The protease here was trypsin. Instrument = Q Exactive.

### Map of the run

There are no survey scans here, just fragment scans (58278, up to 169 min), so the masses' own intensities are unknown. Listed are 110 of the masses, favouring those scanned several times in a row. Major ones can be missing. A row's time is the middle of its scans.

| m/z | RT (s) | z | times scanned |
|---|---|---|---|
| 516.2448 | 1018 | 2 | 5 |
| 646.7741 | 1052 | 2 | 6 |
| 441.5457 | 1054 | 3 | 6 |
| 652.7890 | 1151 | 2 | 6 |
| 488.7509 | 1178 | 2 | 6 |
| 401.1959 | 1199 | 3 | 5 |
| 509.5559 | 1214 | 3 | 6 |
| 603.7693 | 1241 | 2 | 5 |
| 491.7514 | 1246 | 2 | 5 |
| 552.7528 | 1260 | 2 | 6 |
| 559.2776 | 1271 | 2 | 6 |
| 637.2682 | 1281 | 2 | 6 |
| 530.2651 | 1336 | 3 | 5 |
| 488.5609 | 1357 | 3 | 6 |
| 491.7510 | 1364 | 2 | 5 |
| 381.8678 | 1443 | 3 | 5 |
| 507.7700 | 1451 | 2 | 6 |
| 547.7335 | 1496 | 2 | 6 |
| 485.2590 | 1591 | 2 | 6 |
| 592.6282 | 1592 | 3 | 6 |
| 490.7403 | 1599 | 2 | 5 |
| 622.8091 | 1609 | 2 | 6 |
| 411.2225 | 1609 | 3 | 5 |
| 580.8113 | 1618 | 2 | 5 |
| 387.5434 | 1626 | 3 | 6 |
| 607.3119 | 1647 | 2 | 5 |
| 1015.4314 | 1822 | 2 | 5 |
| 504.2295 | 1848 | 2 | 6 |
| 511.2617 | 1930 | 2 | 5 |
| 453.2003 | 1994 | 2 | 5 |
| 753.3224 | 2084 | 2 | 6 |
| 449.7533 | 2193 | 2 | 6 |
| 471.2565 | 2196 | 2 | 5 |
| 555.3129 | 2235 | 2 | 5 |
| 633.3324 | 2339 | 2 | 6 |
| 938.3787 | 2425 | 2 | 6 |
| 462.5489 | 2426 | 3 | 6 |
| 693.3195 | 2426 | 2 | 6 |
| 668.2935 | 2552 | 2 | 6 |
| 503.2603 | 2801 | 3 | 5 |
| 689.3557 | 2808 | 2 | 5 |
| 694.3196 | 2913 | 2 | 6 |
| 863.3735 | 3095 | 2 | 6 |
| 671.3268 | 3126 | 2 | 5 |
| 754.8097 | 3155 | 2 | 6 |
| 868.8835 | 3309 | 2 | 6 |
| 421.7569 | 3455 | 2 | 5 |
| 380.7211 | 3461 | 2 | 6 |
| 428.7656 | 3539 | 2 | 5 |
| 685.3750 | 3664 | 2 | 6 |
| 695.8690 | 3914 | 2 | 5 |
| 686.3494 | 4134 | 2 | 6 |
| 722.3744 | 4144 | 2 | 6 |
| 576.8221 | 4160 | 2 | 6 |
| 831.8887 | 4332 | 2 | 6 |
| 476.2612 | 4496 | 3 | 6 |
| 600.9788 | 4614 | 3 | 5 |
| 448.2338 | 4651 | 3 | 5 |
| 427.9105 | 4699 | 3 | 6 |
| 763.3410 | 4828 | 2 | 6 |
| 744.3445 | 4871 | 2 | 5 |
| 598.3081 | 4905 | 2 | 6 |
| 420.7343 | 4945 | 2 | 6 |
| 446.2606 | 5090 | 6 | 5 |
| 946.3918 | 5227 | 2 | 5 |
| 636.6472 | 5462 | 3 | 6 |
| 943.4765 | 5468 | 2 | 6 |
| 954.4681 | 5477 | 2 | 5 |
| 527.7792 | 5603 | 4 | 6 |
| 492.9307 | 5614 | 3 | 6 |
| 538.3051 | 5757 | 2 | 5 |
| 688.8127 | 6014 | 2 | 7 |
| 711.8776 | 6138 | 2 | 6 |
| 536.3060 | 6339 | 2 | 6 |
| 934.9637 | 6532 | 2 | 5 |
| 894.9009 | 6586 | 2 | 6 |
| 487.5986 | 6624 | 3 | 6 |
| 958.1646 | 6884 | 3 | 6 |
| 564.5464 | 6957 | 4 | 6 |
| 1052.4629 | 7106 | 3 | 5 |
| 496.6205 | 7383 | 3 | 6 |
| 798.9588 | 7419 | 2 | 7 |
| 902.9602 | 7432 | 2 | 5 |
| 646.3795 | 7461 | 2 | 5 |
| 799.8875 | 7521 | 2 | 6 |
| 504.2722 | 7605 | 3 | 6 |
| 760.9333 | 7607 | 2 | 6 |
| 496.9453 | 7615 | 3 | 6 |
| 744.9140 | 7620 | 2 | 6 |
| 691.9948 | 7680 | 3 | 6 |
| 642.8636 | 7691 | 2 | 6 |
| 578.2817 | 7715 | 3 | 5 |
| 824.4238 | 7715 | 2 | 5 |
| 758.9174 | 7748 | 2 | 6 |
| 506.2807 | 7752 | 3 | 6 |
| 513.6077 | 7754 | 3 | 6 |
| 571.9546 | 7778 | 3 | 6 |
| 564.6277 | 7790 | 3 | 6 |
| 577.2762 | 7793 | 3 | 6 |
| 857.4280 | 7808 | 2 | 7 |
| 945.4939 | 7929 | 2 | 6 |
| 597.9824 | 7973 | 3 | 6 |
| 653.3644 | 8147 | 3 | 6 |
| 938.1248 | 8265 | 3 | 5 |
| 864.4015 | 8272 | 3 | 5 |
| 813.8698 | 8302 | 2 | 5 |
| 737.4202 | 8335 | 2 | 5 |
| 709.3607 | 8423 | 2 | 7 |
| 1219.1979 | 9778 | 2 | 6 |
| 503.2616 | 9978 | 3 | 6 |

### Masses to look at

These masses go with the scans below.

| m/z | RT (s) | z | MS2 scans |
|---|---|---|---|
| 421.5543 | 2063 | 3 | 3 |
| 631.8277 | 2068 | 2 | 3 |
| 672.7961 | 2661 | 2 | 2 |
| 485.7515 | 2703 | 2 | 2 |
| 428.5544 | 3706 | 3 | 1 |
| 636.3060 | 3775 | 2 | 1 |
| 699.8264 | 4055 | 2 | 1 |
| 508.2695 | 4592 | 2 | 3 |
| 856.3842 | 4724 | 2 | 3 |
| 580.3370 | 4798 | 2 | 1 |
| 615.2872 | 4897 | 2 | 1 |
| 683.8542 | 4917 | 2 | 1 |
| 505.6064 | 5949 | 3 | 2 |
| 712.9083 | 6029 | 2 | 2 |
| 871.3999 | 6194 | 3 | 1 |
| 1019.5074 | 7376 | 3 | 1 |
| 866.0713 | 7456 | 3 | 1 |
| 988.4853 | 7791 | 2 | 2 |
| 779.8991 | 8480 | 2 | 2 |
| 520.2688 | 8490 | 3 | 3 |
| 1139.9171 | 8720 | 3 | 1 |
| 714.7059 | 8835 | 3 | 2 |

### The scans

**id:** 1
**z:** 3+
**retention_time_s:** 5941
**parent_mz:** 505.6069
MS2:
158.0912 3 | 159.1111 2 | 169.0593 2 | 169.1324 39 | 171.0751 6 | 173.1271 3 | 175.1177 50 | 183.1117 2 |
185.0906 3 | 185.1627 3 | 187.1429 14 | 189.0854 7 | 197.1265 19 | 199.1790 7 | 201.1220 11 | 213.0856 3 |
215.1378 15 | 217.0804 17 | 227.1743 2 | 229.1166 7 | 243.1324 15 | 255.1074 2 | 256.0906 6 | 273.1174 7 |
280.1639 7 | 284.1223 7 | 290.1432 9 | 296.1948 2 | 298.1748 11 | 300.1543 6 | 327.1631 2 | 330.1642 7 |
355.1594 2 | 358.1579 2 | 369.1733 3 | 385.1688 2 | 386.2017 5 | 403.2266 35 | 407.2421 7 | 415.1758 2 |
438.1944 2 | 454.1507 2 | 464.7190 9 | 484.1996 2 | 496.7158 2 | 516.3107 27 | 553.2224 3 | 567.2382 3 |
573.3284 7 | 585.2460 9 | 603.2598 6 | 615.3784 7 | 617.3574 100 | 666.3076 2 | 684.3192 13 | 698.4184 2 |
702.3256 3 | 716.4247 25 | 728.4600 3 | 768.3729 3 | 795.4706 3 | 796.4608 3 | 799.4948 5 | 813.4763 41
Peak annotations: 175.1177 y1 | 290.1432 y2 | 403.2266 y3 | 516.3107 y4 | 617.3574 y5 | 716.4247 y6 | 813.4763 y7 | 407.2421 y7 2+ | 217.0804 b2 | 330.1642 b3 | 603.2598 b6 | 702.3256 b7 | 158.0912 y1-NH3 | 273.1174 y2-NH3 | 386.2017 y3-NH3 | 698.4184 y6-H2O | 795.4706 y7-H2O | 585.2460 b6-H2O | 684.3192 b7-H2O | 189.0854 a2 | 169.1324 internal VP-CO | 173.1271 internal VT-CO | 183.1117 internal VT-H2O | 187.1429 internal TI-CO | 197.1265 internal VP | 199.1790 internal II-CO | 201.1220 internal VT | 215.1378 internal TI | 227.1743 internal II | 229.1166 internal DL | 243.1324 internal LE | 280.1639 internal PVT-H2O | 296.1948 internal VPV | 298.1748 internal PVT | 300.1543 internal LEG | 358.1579 internal DLE
Possible sequences:
1) TDLEGSVPVTIIDR (almost certain, 99%)

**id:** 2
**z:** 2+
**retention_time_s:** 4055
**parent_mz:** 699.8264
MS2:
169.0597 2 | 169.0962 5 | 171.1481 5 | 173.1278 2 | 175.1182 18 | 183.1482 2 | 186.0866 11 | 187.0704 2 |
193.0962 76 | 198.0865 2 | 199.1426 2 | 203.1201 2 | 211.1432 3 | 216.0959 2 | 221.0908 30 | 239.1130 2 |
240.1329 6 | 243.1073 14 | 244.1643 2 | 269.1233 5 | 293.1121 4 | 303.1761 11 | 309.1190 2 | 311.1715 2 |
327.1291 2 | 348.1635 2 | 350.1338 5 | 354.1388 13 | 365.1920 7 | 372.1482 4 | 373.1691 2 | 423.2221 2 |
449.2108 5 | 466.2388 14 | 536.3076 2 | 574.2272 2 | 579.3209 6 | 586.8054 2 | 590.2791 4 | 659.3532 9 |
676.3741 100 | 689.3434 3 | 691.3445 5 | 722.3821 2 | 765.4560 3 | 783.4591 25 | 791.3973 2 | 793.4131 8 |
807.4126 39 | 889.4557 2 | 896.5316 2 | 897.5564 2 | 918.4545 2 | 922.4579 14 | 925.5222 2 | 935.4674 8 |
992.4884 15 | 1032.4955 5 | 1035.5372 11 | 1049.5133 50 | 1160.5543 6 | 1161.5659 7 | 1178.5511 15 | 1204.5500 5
Peak annotations: 175.1182 y1 | 303.1761 y2 | 466.2388 y3 | 579.3209 y4 | 676.3741 y5 | 807.4126 y6 | 935.4674 y7 | 992.4884 y8 | 1049.5133 y9 | 1178.5511 y10 | 221.0908 b2 | 350.1338 b3 | 449.2108 y3-NH3 | 659.3532 y5-NH3 | 1032.4955 y9-NH3 | 1160.5543 y10-H2O | 574.2272 b6-H2O | 193.0962 a2 | 169.0597 internal EG-H2O | 183.1482 internal PL-CO | 186.0866 internal GQ | 187.0704 internal EG | 211.1432 internal PL | 243.1073 internal GGQ | 293.1121 internal YE | 372.1482 internal EGGQ | 1161.5659 y10-H2O isotope
Possible sequences:
1) GYEGGQMPLYQR (almost certain, 99%)

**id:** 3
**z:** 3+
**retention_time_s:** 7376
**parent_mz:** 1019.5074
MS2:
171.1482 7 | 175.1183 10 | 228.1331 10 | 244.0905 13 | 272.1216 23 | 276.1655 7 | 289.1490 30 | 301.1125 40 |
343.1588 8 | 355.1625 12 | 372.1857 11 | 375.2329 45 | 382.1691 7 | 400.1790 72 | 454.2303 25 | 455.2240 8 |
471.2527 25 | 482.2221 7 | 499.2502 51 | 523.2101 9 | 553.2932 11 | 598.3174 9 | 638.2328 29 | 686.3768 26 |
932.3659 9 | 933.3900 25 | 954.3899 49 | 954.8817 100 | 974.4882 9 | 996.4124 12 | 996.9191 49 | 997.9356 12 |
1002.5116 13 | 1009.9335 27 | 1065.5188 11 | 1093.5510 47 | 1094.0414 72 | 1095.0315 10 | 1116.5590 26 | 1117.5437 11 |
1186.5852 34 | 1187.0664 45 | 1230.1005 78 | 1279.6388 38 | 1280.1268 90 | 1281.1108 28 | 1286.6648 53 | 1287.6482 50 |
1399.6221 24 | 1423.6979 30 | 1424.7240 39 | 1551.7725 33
Peak annotations: 175.1183 y1 | 276.1655 y2 | 375.2329 y3 | 686.3768 y6 | 1002.5116 y9 | 1116.5590 y10 | 1286.6648 y12 | 1551.7725 y14 | 1093.5510 y20 2+ | 1186.5852 y21 2+ | 1230.1005 y22 2+ | 1279.6388 y23 2+ | 272.1216 b3 | 400.1790 b4 | 499.2502 b5 | 598.3174 b6 | 382.1691 b4-H2O | 482.2221 b5-NH3 | 372.1857 a4 | 471.2527 a5 | 301.1125 internal GDQ | 343.1588 internal DQV
Possible sequences:
1) VGDQVVSWGESTFIQHGINTTNPVDVTR (almost certain, 99%)

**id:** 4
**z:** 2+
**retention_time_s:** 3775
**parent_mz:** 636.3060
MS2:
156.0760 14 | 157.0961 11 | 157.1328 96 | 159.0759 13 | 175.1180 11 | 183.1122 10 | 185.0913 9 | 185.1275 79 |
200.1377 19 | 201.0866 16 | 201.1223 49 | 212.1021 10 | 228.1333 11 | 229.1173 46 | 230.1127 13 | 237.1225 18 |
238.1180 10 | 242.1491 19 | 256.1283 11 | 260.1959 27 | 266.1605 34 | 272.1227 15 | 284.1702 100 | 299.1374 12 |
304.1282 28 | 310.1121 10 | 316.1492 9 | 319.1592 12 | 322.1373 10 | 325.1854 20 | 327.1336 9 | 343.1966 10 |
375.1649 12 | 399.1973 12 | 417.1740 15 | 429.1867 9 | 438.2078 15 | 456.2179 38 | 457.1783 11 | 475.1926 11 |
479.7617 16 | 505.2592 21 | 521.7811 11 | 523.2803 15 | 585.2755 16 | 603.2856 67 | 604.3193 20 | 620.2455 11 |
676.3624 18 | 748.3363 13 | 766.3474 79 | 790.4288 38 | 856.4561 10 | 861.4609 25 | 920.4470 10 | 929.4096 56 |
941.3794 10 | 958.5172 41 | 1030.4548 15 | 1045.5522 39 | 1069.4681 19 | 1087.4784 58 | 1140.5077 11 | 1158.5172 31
Peak annotations: 284.1702 y2 | 399.1973 y3 | 456.2179 y4 | 603.2856 y5 | 766.3474 y6 | 929.4096 y7 | 1030.4548 y8 | 1087.4784 y9 | 1158.5172 y10 | 185.1275 b2 | 242.1491 b3 | 343.1966 b4 | 266.1605 y2-H2O | 438.2078 y4-H2O | 585.2755 y5-H2O | 748.3363 y6-H2O | 375.1649 y6-NH3 2+ | 1069.4681 y9-H2O | 1140.5077 y10-H2O | 325.1854 b4-H2O | 157.1328 a2 | 159.0759 internal GT | 212.1021 internal AGT-H2O | 230.1127 internal AGT | 299.1374 internal YY-CO | 304.1282 internal GTY-H2O | 310.1121 internal GDH | 322.1373 internal GTY | 327.1336 internal YY | 457.1783 internal FGDH
Possible sequences:
1) LAGTYYFGDHK (almost certain, 99%)

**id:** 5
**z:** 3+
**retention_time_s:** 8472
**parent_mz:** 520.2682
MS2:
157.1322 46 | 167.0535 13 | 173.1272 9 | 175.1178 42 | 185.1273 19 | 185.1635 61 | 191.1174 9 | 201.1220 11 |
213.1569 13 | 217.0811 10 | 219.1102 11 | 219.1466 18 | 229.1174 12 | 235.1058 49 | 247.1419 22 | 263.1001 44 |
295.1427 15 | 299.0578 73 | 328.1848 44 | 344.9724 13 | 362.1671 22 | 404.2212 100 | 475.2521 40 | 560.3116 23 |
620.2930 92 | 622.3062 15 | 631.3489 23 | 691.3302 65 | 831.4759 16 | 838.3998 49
Peak annotations: 175.1178 y1 | 404.2212 y3 | 620.2930 y5 | 691.3302 y6 | 838.3998 y7 | 213.1569 b2 | 328.1848 b3 | 475.2521 b4 | 185.1635 a2 | 191.1174 internal FA-CO | 201.1220 internal LD-CO | 217.0811 internal TD | 219.1102 internal FA | 219.1466 internal FV-CO | 229.1174 internal LD | 235.1058 internal DF-CO | 247.1419 internal FV | 263.1001 internal DF | 295.1427 internal FF | 362.1671 internal DFV
Possible sequences:
1) VLDFVFFATDTQR (almost certain, 99%)

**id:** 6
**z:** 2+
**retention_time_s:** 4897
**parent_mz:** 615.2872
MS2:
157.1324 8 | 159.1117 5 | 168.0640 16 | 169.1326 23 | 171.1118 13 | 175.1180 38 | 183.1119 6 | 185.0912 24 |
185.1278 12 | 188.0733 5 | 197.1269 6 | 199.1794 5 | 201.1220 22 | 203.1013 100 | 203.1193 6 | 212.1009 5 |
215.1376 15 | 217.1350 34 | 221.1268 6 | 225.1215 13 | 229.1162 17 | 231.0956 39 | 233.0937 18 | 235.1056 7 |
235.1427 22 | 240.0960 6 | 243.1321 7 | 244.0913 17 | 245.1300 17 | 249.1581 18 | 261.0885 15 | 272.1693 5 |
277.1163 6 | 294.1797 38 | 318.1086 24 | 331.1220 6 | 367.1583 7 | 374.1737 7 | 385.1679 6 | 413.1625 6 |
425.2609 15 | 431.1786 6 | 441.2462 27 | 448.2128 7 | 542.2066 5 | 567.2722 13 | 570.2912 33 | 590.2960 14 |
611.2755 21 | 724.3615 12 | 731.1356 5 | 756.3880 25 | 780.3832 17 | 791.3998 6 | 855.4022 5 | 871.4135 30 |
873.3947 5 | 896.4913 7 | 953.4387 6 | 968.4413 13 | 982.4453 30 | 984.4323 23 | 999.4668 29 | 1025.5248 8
Peak annotations: 175.1180 y1 | 448.2128 y4 | 611.2755 y5 | 724.3615 y6 | 855.4022 y7 | 984.4323 y8 | 245.1300 b2 | 374.1737 b3 | 217.1350 a2
Possible sequences:
1) IMEMIYGTDR selected as M+1 (almost certain, 99%)

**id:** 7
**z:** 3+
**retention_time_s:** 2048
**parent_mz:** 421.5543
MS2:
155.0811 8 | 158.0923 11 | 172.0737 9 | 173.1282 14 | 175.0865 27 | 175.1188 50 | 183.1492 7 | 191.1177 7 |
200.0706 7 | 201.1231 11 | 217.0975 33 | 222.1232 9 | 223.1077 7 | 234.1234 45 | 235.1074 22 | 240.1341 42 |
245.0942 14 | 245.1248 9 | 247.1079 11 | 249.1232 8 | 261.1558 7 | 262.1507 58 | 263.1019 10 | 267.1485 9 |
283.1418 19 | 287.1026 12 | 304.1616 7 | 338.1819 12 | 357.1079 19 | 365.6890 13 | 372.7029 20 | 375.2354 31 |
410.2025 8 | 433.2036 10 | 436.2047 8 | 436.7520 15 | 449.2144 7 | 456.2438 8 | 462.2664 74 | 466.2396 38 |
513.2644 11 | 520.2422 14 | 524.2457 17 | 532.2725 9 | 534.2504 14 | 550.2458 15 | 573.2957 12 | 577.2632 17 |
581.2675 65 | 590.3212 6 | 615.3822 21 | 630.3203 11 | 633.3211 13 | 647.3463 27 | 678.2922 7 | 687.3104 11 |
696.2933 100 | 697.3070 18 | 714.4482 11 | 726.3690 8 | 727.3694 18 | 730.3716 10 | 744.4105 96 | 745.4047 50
Peak annotations: 175.1188 y1 | 262.1507 y2 | 375.2354 y3 | 462.2664 y4 | 590.3212 y5 | 647.3463 y6 | 372.7029 y7 2+ | 436.7520 y8 2+ | 158.0923 y1-NH3 | 245.1248 y2-NH3 | 573.2957 y5-NH3 | 630.3203 y6-NH3 | 727.3694 y7-NH3 | 245.0942 b2-NH3 | 436.2047 b8-NH3 2+ | 234.1234 a2 | 283.1418 internal PGQ
Possible sequences:
1) NFEKPGQSISR (almost certain, 99%)

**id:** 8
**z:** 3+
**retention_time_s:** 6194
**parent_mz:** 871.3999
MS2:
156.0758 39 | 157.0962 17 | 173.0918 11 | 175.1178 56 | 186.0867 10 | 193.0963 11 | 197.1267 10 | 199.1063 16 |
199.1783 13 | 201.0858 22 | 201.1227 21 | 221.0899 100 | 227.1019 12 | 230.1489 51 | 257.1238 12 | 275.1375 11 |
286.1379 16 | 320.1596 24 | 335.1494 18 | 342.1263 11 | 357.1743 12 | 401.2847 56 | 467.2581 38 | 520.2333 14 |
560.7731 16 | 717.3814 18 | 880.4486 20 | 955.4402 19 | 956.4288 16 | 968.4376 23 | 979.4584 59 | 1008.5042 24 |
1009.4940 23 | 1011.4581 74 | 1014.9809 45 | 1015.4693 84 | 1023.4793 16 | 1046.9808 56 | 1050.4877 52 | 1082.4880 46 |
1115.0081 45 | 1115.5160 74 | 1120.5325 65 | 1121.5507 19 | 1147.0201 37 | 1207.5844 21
Peak annotations: 175.1178 y1 | 401.2847 y3 | 717.3814 y6 | 880.4486 y7 | 1008.5042 y8 | 1011.4581 y18 2+ | 1046.9808 y19 2+ | 1082.4880 y20 2+ | 1147.0201 y21 2+ | 221.0899 b2 | 320.1596 b3 | 520.2333 b5 | 979.4584 y18-CH4SO 2+ | 1014.9809 y19-CH4SO 2+ | 193.0963 a2 | 286.1379 internal GVE | 357.1743 internal GVEA
Possible sequences:
1) YGVEAASTANTALAM[Oxidation]DQYSNDLLR, carrying a sodium ion in place of a proton (+21.982 Da) at an undetermined site (about even, 40%)

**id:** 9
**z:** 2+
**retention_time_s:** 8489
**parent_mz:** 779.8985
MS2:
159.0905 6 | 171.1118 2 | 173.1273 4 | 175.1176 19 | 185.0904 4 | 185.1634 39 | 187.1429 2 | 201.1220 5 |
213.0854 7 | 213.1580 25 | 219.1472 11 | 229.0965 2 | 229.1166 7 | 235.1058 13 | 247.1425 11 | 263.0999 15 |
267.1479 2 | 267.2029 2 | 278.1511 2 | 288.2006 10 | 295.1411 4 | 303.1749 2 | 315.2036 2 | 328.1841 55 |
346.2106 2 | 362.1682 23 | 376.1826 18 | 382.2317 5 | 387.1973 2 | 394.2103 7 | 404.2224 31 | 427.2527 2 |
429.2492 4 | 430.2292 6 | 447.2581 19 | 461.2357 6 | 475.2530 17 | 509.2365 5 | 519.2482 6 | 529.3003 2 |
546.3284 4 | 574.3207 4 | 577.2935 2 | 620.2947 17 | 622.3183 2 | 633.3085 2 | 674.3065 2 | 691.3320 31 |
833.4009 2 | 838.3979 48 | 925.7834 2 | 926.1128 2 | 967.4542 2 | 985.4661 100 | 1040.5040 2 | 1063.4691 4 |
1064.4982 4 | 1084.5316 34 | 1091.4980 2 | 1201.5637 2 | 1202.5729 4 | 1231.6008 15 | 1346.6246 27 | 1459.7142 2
The same neutral mass as scan 5, in a different charge state and at about the same time. Shared peaks include scan 5's b2, b3, b4, y1, y3, y5, y6 and y7.
Peak annotations: 175.1176 y1 | 303.1749 y2 | 404.2224 y3 | 519.2482 y4 | 620.2947 y5 | 691.3320 y6 | 838.3979 y7 | 985.4661 y8 | 1084.5316 y9 | 1231.6008 y10 | 1346.6246 y11 | 1459.7142 y12 | 213.1580 b2 | 328.1841 b3 | 475.2530 b4 | 574.3207 b5 | 387.1973 y3-NH3 | 674.3065 y6-NH3 | 967.4542 y8-H2O | 185.1634 a2 | 447.2581 a4 | 546.3284 a5 | 201.1220 internal LD-CO | 219.1472 internal FV-CO | 229.1166 internal LD | 235.1058 internal DF-CO | 247.1425 internal FV | 263.0999 internal DF | 267.1479 internal FF-CO | 295.1411 internal FF | 362.1682 internal DFV | 376.1826 internal LDF | 394.2103 internal FVF | 509.2365 internal DFVF
Possible sequences:
1) VLDFVFFATDTQR (almost certain, 99%)

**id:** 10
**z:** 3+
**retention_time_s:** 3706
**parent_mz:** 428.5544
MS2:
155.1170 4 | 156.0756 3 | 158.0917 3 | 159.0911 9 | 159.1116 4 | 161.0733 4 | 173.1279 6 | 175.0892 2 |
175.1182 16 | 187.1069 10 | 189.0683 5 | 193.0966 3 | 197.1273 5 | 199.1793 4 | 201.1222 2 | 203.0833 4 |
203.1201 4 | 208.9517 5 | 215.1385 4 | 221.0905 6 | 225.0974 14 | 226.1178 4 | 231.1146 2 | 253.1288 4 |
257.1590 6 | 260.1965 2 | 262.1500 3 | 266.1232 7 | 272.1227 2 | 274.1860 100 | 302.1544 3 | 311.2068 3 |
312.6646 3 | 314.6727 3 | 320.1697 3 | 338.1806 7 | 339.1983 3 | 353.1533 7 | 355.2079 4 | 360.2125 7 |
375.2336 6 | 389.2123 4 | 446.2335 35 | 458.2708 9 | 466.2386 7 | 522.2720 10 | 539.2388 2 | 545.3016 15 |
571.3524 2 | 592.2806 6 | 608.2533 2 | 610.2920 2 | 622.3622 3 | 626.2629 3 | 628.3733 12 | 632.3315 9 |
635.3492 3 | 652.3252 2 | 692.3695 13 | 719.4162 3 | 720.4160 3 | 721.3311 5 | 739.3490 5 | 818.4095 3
Peak annotations: 175.1182 y1 | 274.1860 y2 | 389.2123 y3 | 446.2335 y4 | 545.3016 y5 | 632.3315 y6 | 818.4095 y7 | 201.1222 b2 | 338.1806 b3 | 466.2386 b4 | 739.3490 b6 | 158.0917 y1-NH3 | 257.1590 y2-NH3 | 320.1697 b3-H2O | 721.3311 b6-H2O | 173.1279 a2 | 159.1116 internal SV-CO | 187.1069 internal SV | 225.0974 internal SH | 266.1232 internal HQ | 272.1227 internal VGD | 353.1533 internal SHQ | 159.0911 imm. W
Possible sequences:
1) LSHQWSVGDVR (almost certain, 99%)

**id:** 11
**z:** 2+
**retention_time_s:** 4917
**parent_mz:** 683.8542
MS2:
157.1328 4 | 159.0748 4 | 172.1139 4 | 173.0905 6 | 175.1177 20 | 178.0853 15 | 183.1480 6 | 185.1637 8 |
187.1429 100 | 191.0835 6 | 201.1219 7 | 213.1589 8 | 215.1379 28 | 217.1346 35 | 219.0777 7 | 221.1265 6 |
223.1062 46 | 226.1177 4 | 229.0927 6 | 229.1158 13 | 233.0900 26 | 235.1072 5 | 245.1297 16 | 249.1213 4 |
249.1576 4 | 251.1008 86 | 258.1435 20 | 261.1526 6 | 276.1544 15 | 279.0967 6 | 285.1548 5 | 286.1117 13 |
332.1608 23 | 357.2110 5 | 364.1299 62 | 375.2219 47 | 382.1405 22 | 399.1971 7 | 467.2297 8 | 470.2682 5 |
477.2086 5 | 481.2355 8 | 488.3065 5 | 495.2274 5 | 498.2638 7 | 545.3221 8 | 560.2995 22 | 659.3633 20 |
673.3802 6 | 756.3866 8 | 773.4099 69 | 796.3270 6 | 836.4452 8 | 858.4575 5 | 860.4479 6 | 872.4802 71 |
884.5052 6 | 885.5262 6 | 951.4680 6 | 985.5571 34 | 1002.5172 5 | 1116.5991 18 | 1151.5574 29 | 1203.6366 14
Peak annotations: 276.1544 y2 | 375.2219 y3 | 488.3065 y4 | 545.3221 y5 | 659.3633 y6 | 773.4099 y7 | 872.4802 y8 | 985.5571 y9 | 1116.5991 y10 | 1203.6366 y11 | 251.1008 b2 | 382.1405 b3 | 495.2274 b4 | 258.1435 y2-H2O | 357.2110 y3-H2O | 756.3866 y7-NH3 | 233.0900 b2-H2O | 364.1299 b3-H2O | 477.2086 b4-H2O | 223.1062 a2 | 467.2297 a4 | 185.1637 internal LV-CO | 191.0835 internal SM-CO | 201.1219 internal VE-CO | 213.1589 internal LV | 217.1346 internal ML-CO | 219.0777 internal SM | 229.0927 internal NN | 229.1158 internal VE | 245.1297 internal ML | 285.1548 internal NGI | 286.1117 internal NNG | 332.1608 internal SML | 399.1971 internal NNGI
Possible sequences:
1) YSMLVNNGIVEK (almost certain, 99%)

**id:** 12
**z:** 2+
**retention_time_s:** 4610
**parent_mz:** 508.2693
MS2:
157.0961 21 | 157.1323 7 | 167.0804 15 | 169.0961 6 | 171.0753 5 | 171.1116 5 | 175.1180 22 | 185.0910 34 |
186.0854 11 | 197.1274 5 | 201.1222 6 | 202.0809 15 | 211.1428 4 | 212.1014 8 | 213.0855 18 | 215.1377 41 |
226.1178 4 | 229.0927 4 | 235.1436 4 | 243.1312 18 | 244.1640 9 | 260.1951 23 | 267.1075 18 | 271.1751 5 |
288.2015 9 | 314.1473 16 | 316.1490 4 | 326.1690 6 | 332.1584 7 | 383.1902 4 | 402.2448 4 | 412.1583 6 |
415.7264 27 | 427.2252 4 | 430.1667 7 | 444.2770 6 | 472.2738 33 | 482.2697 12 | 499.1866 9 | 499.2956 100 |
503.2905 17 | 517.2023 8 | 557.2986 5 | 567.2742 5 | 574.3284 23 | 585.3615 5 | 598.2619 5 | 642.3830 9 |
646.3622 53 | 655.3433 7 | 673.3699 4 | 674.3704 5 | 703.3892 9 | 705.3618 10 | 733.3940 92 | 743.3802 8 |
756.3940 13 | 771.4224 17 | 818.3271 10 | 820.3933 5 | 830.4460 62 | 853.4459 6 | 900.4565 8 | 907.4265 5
Peak annotations: 175.1180 y1 | 288.2015 y2 | 402.2448 y3 | 499.2956 y4 | 646.3622 y5 | 733.3940 y6 | 830.4460 y7 | 415.7264 y7 2+ | 186.0854 b3 | 271.1751 y2-NH3 | 482.2697 y4-NH3 | 157.0961 internal PS-CO | 167.0804 internal PS-H2O | 169.0961 internal AP | 185.0910 internal PS | 212.1014 internal PN | 226.1178 internal GAP | 314.1473 internal PSF-H2O | 332.1584 internal PSF
Possible sequences:
1) GGAPSFPNLR (almost certain, 99%)

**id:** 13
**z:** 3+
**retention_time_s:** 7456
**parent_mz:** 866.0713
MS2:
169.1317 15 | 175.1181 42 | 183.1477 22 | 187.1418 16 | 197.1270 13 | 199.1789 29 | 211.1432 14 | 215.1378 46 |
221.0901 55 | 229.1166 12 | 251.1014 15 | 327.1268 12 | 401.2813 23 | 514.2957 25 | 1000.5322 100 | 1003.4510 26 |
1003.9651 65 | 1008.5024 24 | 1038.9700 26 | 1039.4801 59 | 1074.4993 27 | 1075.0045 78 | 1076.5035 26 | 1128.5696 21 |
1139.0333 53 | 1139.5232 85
Peak annotations: 175.1181 y1 | 401.2813 y3 | 1008.5024 y8 | 1003.4510 y18 2+ | 1038.9700 y19 2+ | 1074.4993 y20 2+ | 1139.0333 y21 2+ | 221.0901 b2 | 1039.4801 y19 2+ isotope
Possible sequences:
1) YGVEAASTANTALAMDQYSNDLLR plus a sodium ion in place of a proton (+21.982 Da), site not determined (about even, 40%)

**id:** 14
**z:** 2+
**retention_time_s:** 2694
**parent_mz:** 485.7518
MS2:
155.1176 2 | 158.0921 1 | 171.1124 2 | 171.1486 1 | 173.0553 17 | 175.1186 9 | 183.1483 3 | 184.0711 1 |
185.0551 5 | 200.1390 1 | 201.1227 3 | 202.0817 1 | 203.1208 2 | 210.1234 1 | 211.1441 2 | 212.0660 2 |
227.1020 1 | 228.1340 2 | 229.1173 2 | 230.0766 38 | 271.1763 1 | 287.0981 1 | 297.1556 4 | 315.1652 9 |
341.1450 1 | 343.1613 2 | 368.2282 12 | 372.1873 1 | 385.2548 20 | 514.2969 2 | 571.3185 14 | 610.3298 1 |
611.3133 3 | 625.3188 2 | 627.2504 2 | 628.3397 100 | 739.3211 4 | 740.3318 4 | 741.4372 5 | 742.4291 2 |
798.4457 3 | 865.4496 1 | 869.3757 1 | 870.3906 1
Peak annotations: 385.2548 y3 | 514.2969 y4 | 571.3185 y5 | 628.3397 y6 | 798.4457 y8 | 173.0553 b2 | 230.0766 b3 | 343.1613 b4 | 271.1763 y2-NH3 | 368.2282 y3-NH3 | 610.3298 y6-H2O | 611.3133 y6-NH3 | 212.0660 b3-H2O | 202.0817 a3 | 315.1652 a4 | 171.1124 internal GI | 227.1020 internal EP | 228.1340 internal GGI | 341.1450 internal GGEP
Possible sequences:
1) DGGIGGEPVR[Methyl] (about even, 40%)

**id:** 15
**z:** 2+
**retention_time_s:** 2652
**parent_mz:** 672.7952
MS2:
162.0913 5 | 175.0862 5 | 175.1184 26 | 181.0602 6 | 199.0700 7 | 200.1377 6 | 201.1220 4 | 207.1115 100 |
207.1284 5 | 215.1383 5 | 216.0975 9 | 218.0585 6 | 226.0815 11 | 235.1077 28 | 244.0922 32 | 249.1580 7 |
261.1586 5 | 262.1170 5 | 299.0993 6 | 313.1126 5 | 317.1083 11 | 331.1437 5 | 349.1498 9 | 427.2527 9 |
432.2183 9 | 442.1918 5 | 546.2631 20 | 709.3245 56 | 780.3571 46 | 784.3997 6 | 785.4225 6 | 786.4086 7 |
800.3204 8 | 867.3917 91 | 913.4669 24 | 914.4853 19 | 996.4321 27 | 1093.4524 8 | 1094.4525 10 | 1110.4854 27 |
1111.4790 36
Peak annotations: 175.1184 y1 | 432.2183 y4 | 546.2631 y5 | 709.3245 y6 | 780.3571 y7 | 867.3917 y8 | 996.4321 y9 | 1110.4854 y10 | 235.1077 b2 | 349.1498 b3 | 1093.4524 y10-NH3 | 331.1437 b3-H2O | 207.1115 a2 | 216.0975 internal NE-CO | 226.0815 internal NE-H2O | 244.0922 internal NE | 262.1170 internal FN | 1094.4525 y10-NH3 isotope | 1111.4790 y10 isotope
Possible sequences:
1) SFNESAYNGAER (almost certain, 99%)

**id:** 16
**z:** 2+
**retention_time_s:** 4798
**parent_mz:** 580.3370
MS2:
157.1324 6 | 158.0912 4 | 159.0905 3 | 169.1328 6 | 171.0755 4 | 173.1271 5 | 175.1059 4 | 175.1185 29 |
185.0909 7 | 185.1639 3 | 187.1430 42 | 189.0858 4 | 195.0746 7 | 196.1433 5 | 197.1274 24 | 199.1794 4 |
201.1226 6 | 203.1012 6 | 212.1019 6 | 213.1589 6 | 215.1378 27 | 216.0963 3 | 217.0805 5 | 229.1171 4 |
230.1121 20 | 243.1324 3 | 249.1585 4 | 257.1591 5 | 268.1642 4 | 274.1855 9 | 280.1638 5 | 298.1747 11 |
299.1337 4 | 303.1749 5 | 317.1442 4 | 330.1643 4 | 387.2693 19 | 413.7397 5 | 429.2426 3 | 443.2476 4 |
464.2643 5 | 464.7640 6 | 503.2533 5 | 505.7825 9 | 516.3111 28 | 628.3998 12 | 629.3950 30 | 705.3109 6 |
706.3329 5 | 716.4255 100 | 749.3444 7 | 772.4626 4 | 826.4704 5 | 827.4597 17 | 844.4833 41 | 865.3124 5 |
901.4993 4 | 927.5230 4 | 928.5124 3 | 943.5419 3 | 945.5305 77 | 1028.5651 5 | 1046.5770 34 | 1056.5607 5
Peak annotations: 175.1185 y1 | 274.1855 y2 | 387.2693 y3 | 516.3111 y4 | 629.3950 y5 | 716.4255 y6 | 844.4833 y7 | 945.5305 y8 | 1046.5770 y9 | 215.1378 b2 | 158.0912 y1-NH3 | 257.1591 y2-NH3 | 826.4704 y7-H2O | 827.4597 y7-NH3 | 413.7397 y7-H2O 2+ | 927.5230 y8-H2O | 928.5124 y8-NH3 | 464.2643 y8-H2O 2+ | 1028.5651 y9-H2O | 197.1274 b2-H2O | 298.1747 b3-H2O | 187.1430 a2 | 173.1271 internal SL-CO | 175.1059 internal TT-CO | 185.0909 internal TT-H2O | 185.1639 internal LV-CO | 201.1226 internal SL | 203.1012 internal TT | 212.1019 internal TQ-H2O | 213.1589 internal LV | 216.0963 internal QS | 230.1121 internal TQ | 243.1324 internal LE | 299.1337 internal TQS-H2O | 317.1442 internal TQS | 330.1643 internal SLE | 443.2476 internal SLEL
Possible sequences:
1) ITTQSLELVR (almost certain, 99%)

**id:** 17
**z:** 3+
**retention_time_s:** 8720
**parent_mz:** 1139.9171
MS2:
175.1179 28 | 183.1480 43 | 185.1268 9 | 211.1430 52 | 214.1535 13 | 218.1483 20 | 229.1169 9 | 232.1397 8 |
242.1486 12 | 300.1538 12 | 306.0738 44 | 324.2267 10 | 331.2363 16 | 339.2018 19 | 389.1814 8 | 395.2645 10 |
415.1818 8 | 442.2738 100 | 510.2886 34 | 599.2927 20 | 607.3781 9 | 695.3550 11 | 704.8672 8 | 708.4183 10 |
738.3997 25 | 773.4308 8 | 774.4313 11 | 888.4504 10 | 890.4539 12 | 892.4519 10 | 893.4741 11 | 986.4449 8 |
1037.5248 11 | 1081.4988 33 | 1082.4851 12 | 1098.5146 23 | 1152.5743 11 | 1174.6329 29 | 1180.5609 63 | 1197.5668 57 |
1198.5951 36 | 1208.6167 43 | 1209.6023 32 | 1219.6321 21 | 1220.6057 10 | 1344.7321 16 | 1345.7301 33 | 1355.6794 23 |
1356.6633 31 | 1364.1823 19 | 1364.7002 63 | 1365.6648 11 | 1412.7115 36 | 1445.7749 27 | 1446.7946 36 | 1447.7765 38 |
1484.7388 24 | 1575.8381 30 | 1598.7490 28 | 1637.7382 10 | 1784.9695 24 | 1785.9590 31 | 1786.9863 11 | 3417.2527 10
Peak annotations: 218.1483 y2 | 331.2363 y3 | 607.3781 y5 | 708.4183 y6 | 1037.5248 y9 | 1208.6167 y11 | 1355.6794 y12 | 1412.7115 y13 | 1598.7490 y15 | 242.1486 b2 | 1098.5146 b9 | 1197.5668 b10 | 599.2927 b10 2+ | 1081.4988 b9-NH3 | 1180.5609 b10-NH3 | 695.3550 b12-H2O 2+ | 214.1535 a2 | 300.1538 internal IAD | 324.2267 internal PII | 395.2645 internal PIIA | 415.1818 internal ADID | 510.2886 internal PIIAD
Possible sequences:
1) QIENFETHVVPIIADIDAGFGNEEATYLLAK (highly likely, 90%)

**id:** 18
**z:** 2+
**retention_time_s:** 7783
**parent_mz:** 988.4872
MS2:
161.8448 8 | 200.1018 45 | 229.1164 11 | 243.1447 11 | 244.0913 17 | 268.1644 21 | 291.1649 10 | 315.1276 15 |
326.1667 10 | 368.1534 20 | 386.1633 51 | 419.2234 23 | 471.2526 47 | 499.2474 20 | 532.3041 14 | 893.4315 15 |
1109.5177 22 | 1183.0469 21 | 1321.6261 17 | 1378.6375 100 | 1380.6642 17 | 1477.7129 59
Peak annotations: 291.1649 y3 | 419.2234 y4 | 532.3041 y5 | 893.4315 y8 | 1321.6261 y12 | 1378.6375 y13 | 1477.7129 y14 | 200.1018 b3 | 386.1633 b5 | 499.2474 b6 | 368.1534 b5-H2O | 471.2526 a6 | 229.1164 internal DI | 244.0913 internal GAD | 315.1276 internal AGAD
Possible sequences:
1) AAGADIVGAEDLMETIQSGK (highly likely, 90%)

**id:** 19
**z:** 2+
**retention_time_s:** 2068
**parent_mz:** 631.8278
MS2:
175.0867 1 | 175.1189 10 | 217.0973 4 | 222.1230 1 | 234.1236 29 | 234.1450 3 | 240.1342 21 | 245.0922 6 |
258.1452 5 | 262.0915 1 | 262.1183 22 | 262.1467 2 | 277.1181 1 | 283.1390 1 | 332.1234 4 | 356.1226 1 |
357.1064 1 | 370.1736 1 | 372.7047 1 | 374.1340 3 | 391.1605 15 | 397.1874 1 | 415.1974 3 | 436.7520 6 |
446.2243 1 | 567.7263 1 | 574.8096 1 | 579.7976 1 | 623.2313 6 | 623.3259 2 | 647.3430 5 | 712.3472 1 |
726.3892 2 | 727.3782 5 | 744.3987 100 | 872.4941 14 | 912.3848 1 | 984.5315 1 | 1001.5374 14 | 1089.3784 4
Same neutral mass as scan 7, in a different charge state and at about the same time. The peaks in common include scan 7's y1, y6, y7 2+ and y8 2+.
Peak annotations: 175.1189 y1 | 647.3430 y6 | 744.3987 y7 | 372.7047 y7 2+ | 872.4941 y8 | 436.7520 y8 2+ | 1001.5374 y9 | 574.8096 y10 2+ | 262.1183 b2 | 391.1605 b3 | 726.3892 y7-H2O | 727.3782 y7-NH3 | 245.0922 b2-NH3 | 374.1340 b3-NH3 | 234.1236 a2 | 240.1342 internal EK-H2O | 258.1452 internal EK | 277.1181 internal FE | 283.1390 internal PGQ | 370.1736 internal PGQS
Possible sequences:
1) NFEKPGQSISR (almost certain, 99%)

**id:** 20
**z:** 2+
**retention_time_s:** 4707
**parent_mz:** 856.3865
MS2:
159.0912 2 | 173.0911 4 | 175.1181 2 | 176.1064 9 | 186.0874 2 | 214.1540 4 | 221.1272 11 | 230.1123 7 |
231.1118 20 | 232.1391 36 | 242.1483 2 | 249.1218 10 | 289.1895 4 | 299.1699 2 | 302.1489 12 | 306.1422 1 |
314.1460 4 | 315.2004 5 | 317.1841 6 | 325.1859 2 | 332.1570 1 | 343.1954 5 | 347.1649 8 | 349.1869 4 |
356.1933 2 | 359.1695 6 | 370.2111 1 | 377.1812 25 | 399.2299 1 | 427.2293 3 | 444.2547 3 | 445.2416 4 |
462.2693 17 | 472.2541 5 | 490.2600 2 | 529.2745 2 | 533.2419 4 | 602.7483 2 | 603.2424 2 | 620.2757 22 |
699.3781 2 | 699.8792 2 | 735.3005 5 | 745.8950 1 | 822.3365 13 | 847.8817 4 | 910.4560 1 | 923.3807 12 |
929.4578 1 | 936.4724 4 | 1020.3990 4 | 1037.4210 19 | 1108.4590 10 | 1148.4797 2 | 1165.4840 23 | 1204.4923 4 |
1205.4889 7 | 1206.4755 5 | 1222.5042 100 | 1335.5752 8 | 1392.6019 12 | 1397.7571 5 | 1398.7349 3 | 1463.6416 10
Peak annotations: 175.1181 y1 | 232.1391 y2 | 347.1649 y3 | 533.2419 y4 | 620.2757 y5 | 735.3005 y6 | 822.3365 y7 | 923.3807 y8 | 1037.4210 y9 | 1108.4590 y10 | 1165.4840 y11 | 1222.5042 y12 | 1335.5752 y13 | 1392.6019 y14 | 1463.6416 y15 | 249.1218 b2 | 377.1812 b4 | 490.2600 b5 | 603.2424 y5-NH3 | 1020.3990 y9-NH3 | 1204.4923 y12-H2O | 602.7483 y12-H2O 2+ | 231.1118 b2-H2O | 302.1489 b3-H2O | 359.1695 b4-H2O | 472.2541 b5-H2O | 529.2745 b6-H2O | 221.1272 a2 | 349.1869 a4 | 462.2693 a5 | 173.0911 internal TA | 186.0874 internal AN | 230.1123 internal TAG | 242.1483 internal AGI | 299.1699 internal AGIG | 343.1954 internal TAGI | 159.0912 imm. W
Possible sequences:
1) FTAGIGGANTSDSWDGR (almost certain, 99%)

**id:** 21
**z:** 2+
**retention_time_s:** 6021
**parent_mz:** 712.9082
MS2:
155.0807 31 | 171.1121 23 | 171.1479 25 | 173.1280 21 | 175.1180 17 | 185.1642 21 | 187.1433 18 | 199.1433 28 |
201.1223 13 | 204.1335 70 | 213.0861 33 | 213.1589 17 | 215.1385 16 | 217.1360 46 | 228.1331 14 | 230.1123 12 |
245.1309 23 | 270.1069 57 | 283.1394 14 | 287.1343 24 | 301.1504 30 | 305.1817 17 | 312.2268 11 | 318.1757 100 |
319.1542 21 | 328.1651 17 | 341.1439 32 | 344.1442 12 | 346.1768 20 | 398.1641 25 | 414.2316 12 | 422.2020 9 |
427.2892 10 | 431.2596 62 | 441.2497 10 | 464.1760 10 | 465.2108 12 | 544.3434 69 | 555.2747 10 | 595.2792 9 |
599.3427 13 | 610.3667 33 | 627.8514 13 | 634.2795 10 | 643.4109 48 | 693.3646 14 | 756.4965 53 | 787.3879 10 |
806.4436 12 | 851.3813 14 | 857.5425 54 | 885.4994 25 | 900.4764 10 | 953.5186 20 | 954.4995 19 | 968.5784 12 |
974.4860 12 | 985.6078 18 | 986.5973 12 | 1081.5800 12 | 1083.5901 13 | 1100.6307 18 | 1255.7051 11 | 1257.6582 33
Peak annotations: 204.1335 y2 | 318.1757 y3 | 431.2596 y4 | 544.3434 y5 | 643.4109 y6 | 756.4965 y7 | 857.5425 y8 | 985.6078 y9 | 1100.6307 y10 | 599.3427 y11 2+ | 627.8514 y12 2+ | 171.1121 b2 | 228.1331 b3 | 301.1504 y3-NH3 | 414.2316 y4-NH3 | 968.5784 y9-NH3 | 1083.5901 y10-NH3 | 422.2020 b5-H2O | 155.0807 internal GP | 185.1642 internal LV-CO | 187.1433 internal TL-CO | 213.0861 internal PD | 213.1589 internal LV | 215.1385 internal TL | 230.1123 internal QT | 270.1069 internal GPD | 341.1439 internal PDQ | 398.1641 internal GPDQ | 427.2892 internal TLVL | 555.2747 internal PDQTL
Possible sequences:
1) GLGPDQTLVLINGK (almost certain, 99%)

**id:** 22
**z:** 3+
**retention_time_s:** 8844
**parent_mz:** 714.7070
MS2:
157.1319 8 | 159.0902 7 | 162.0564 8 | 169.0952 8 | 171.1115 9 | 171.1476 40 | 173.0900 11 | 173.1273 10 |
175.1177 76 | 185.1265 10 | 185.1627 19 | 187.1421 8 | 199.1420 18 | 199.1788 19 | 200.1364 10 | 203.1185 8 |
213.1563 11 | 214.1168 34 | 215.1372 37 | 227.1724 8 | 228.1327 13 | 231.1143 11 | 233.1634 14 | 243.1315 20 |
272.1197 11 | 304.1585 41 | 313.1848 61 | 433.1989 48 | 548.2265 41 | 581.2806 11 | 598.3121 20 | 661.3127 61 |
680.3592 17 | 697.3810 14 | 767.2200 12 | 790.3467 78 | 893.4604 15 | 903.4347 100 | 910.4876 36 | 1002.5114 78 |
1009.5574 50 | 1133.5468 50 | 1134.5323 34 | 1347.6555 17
Peak annotations: 175.1177 y1 | 304.1585 y2 | 433.1989 y3 | 548.2265 y4 | 661.3127 y5 | 790.3467 y6 | 903.4347 y7 | 1002.5114 y8 | 1133.5468 y9 | 199.1420 b2 | 313.1848 b3 | 598.3121 b6 | 697.3810 b7 | 910.4876 b9 | 1009.5574 b10 | 581.2806 b6-NH3 | 680.3592 b7-NH3 | 893.4604 b9-NH3 | 171.1476 a2 | 171.1115 internal LG | 185.1627 internal VL-CO | 200.1364 internal NL-CO | 203.1185 internal VM-CO | 213.1563 internal VL | 214.1168 internal VN | 215.1372 internal LE-CO | 228.1327 internal NL | 231.1143 internal VM | 243.1315 internal LE | 272.1197 internal GDV
Possible sequences:
1) VVNLGDVVNVMVLEIDEER (almost certain, 99%)

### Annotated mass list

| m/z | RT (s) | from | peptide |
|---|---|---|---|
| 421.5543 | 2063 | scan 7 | NFEKPGQSISR |
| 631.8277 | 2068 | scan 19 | NFEKPGQSISR |
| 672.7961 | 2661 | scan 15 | SFNESAYNGAER |
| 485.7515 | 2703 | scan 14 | DGGIGGEPVR[Methyl] (only a guess) |
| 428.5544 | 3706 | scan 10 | LSHQWSVGDVR |
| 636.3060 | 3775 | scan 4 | LAGTYYFGDHK |
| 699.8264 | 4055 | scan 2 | GYEGGQMPLYQR |
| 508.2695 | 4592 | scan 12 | GGAPSFPNLR |
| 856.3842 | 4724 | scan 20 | FTAGIGGANTSDSWDGR |
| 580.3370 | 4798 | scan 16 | ITTQSLELVR |
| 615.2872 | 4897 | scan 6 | IMEMIYGTDR selected as M+1 |
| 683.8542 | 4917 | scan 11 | YSMLVNNGIVEK |
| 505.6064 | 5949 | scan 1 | TDLEGSVPVTIIDR |
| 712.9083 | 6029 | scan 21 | GLGPDQTLVLINGK |
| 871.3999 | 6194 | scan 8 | YGVEAASTANTALAM[Oxidation]DQYSNDLLR + a sodium ion in place of a proton (+21.982 Da) (site open) (only a guess) |
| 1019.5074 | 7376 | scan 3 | VGDQVVSWGESTFIQHGINTTNPVDVTR |
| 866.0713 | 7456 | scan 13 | YGVEAASTANTALAMDQYSNDLLR and a sodium ion in place of a proton (+21.982 Da), position not fixed by the fragments (only a guess) |
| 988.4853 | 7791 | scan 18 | AAGADIVGAEDLMETIQSGK |
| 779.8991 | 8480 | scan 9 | VLDFVFFATDTQR |
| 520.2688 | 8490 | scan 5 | VLDFVFFATDTQR |
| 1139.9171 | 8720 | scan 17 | QIENFETHVVPIIADIDAGFGNEEATYLLAK |
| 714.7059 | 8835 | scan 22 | VVNLGDVVNVMVLEIDEER |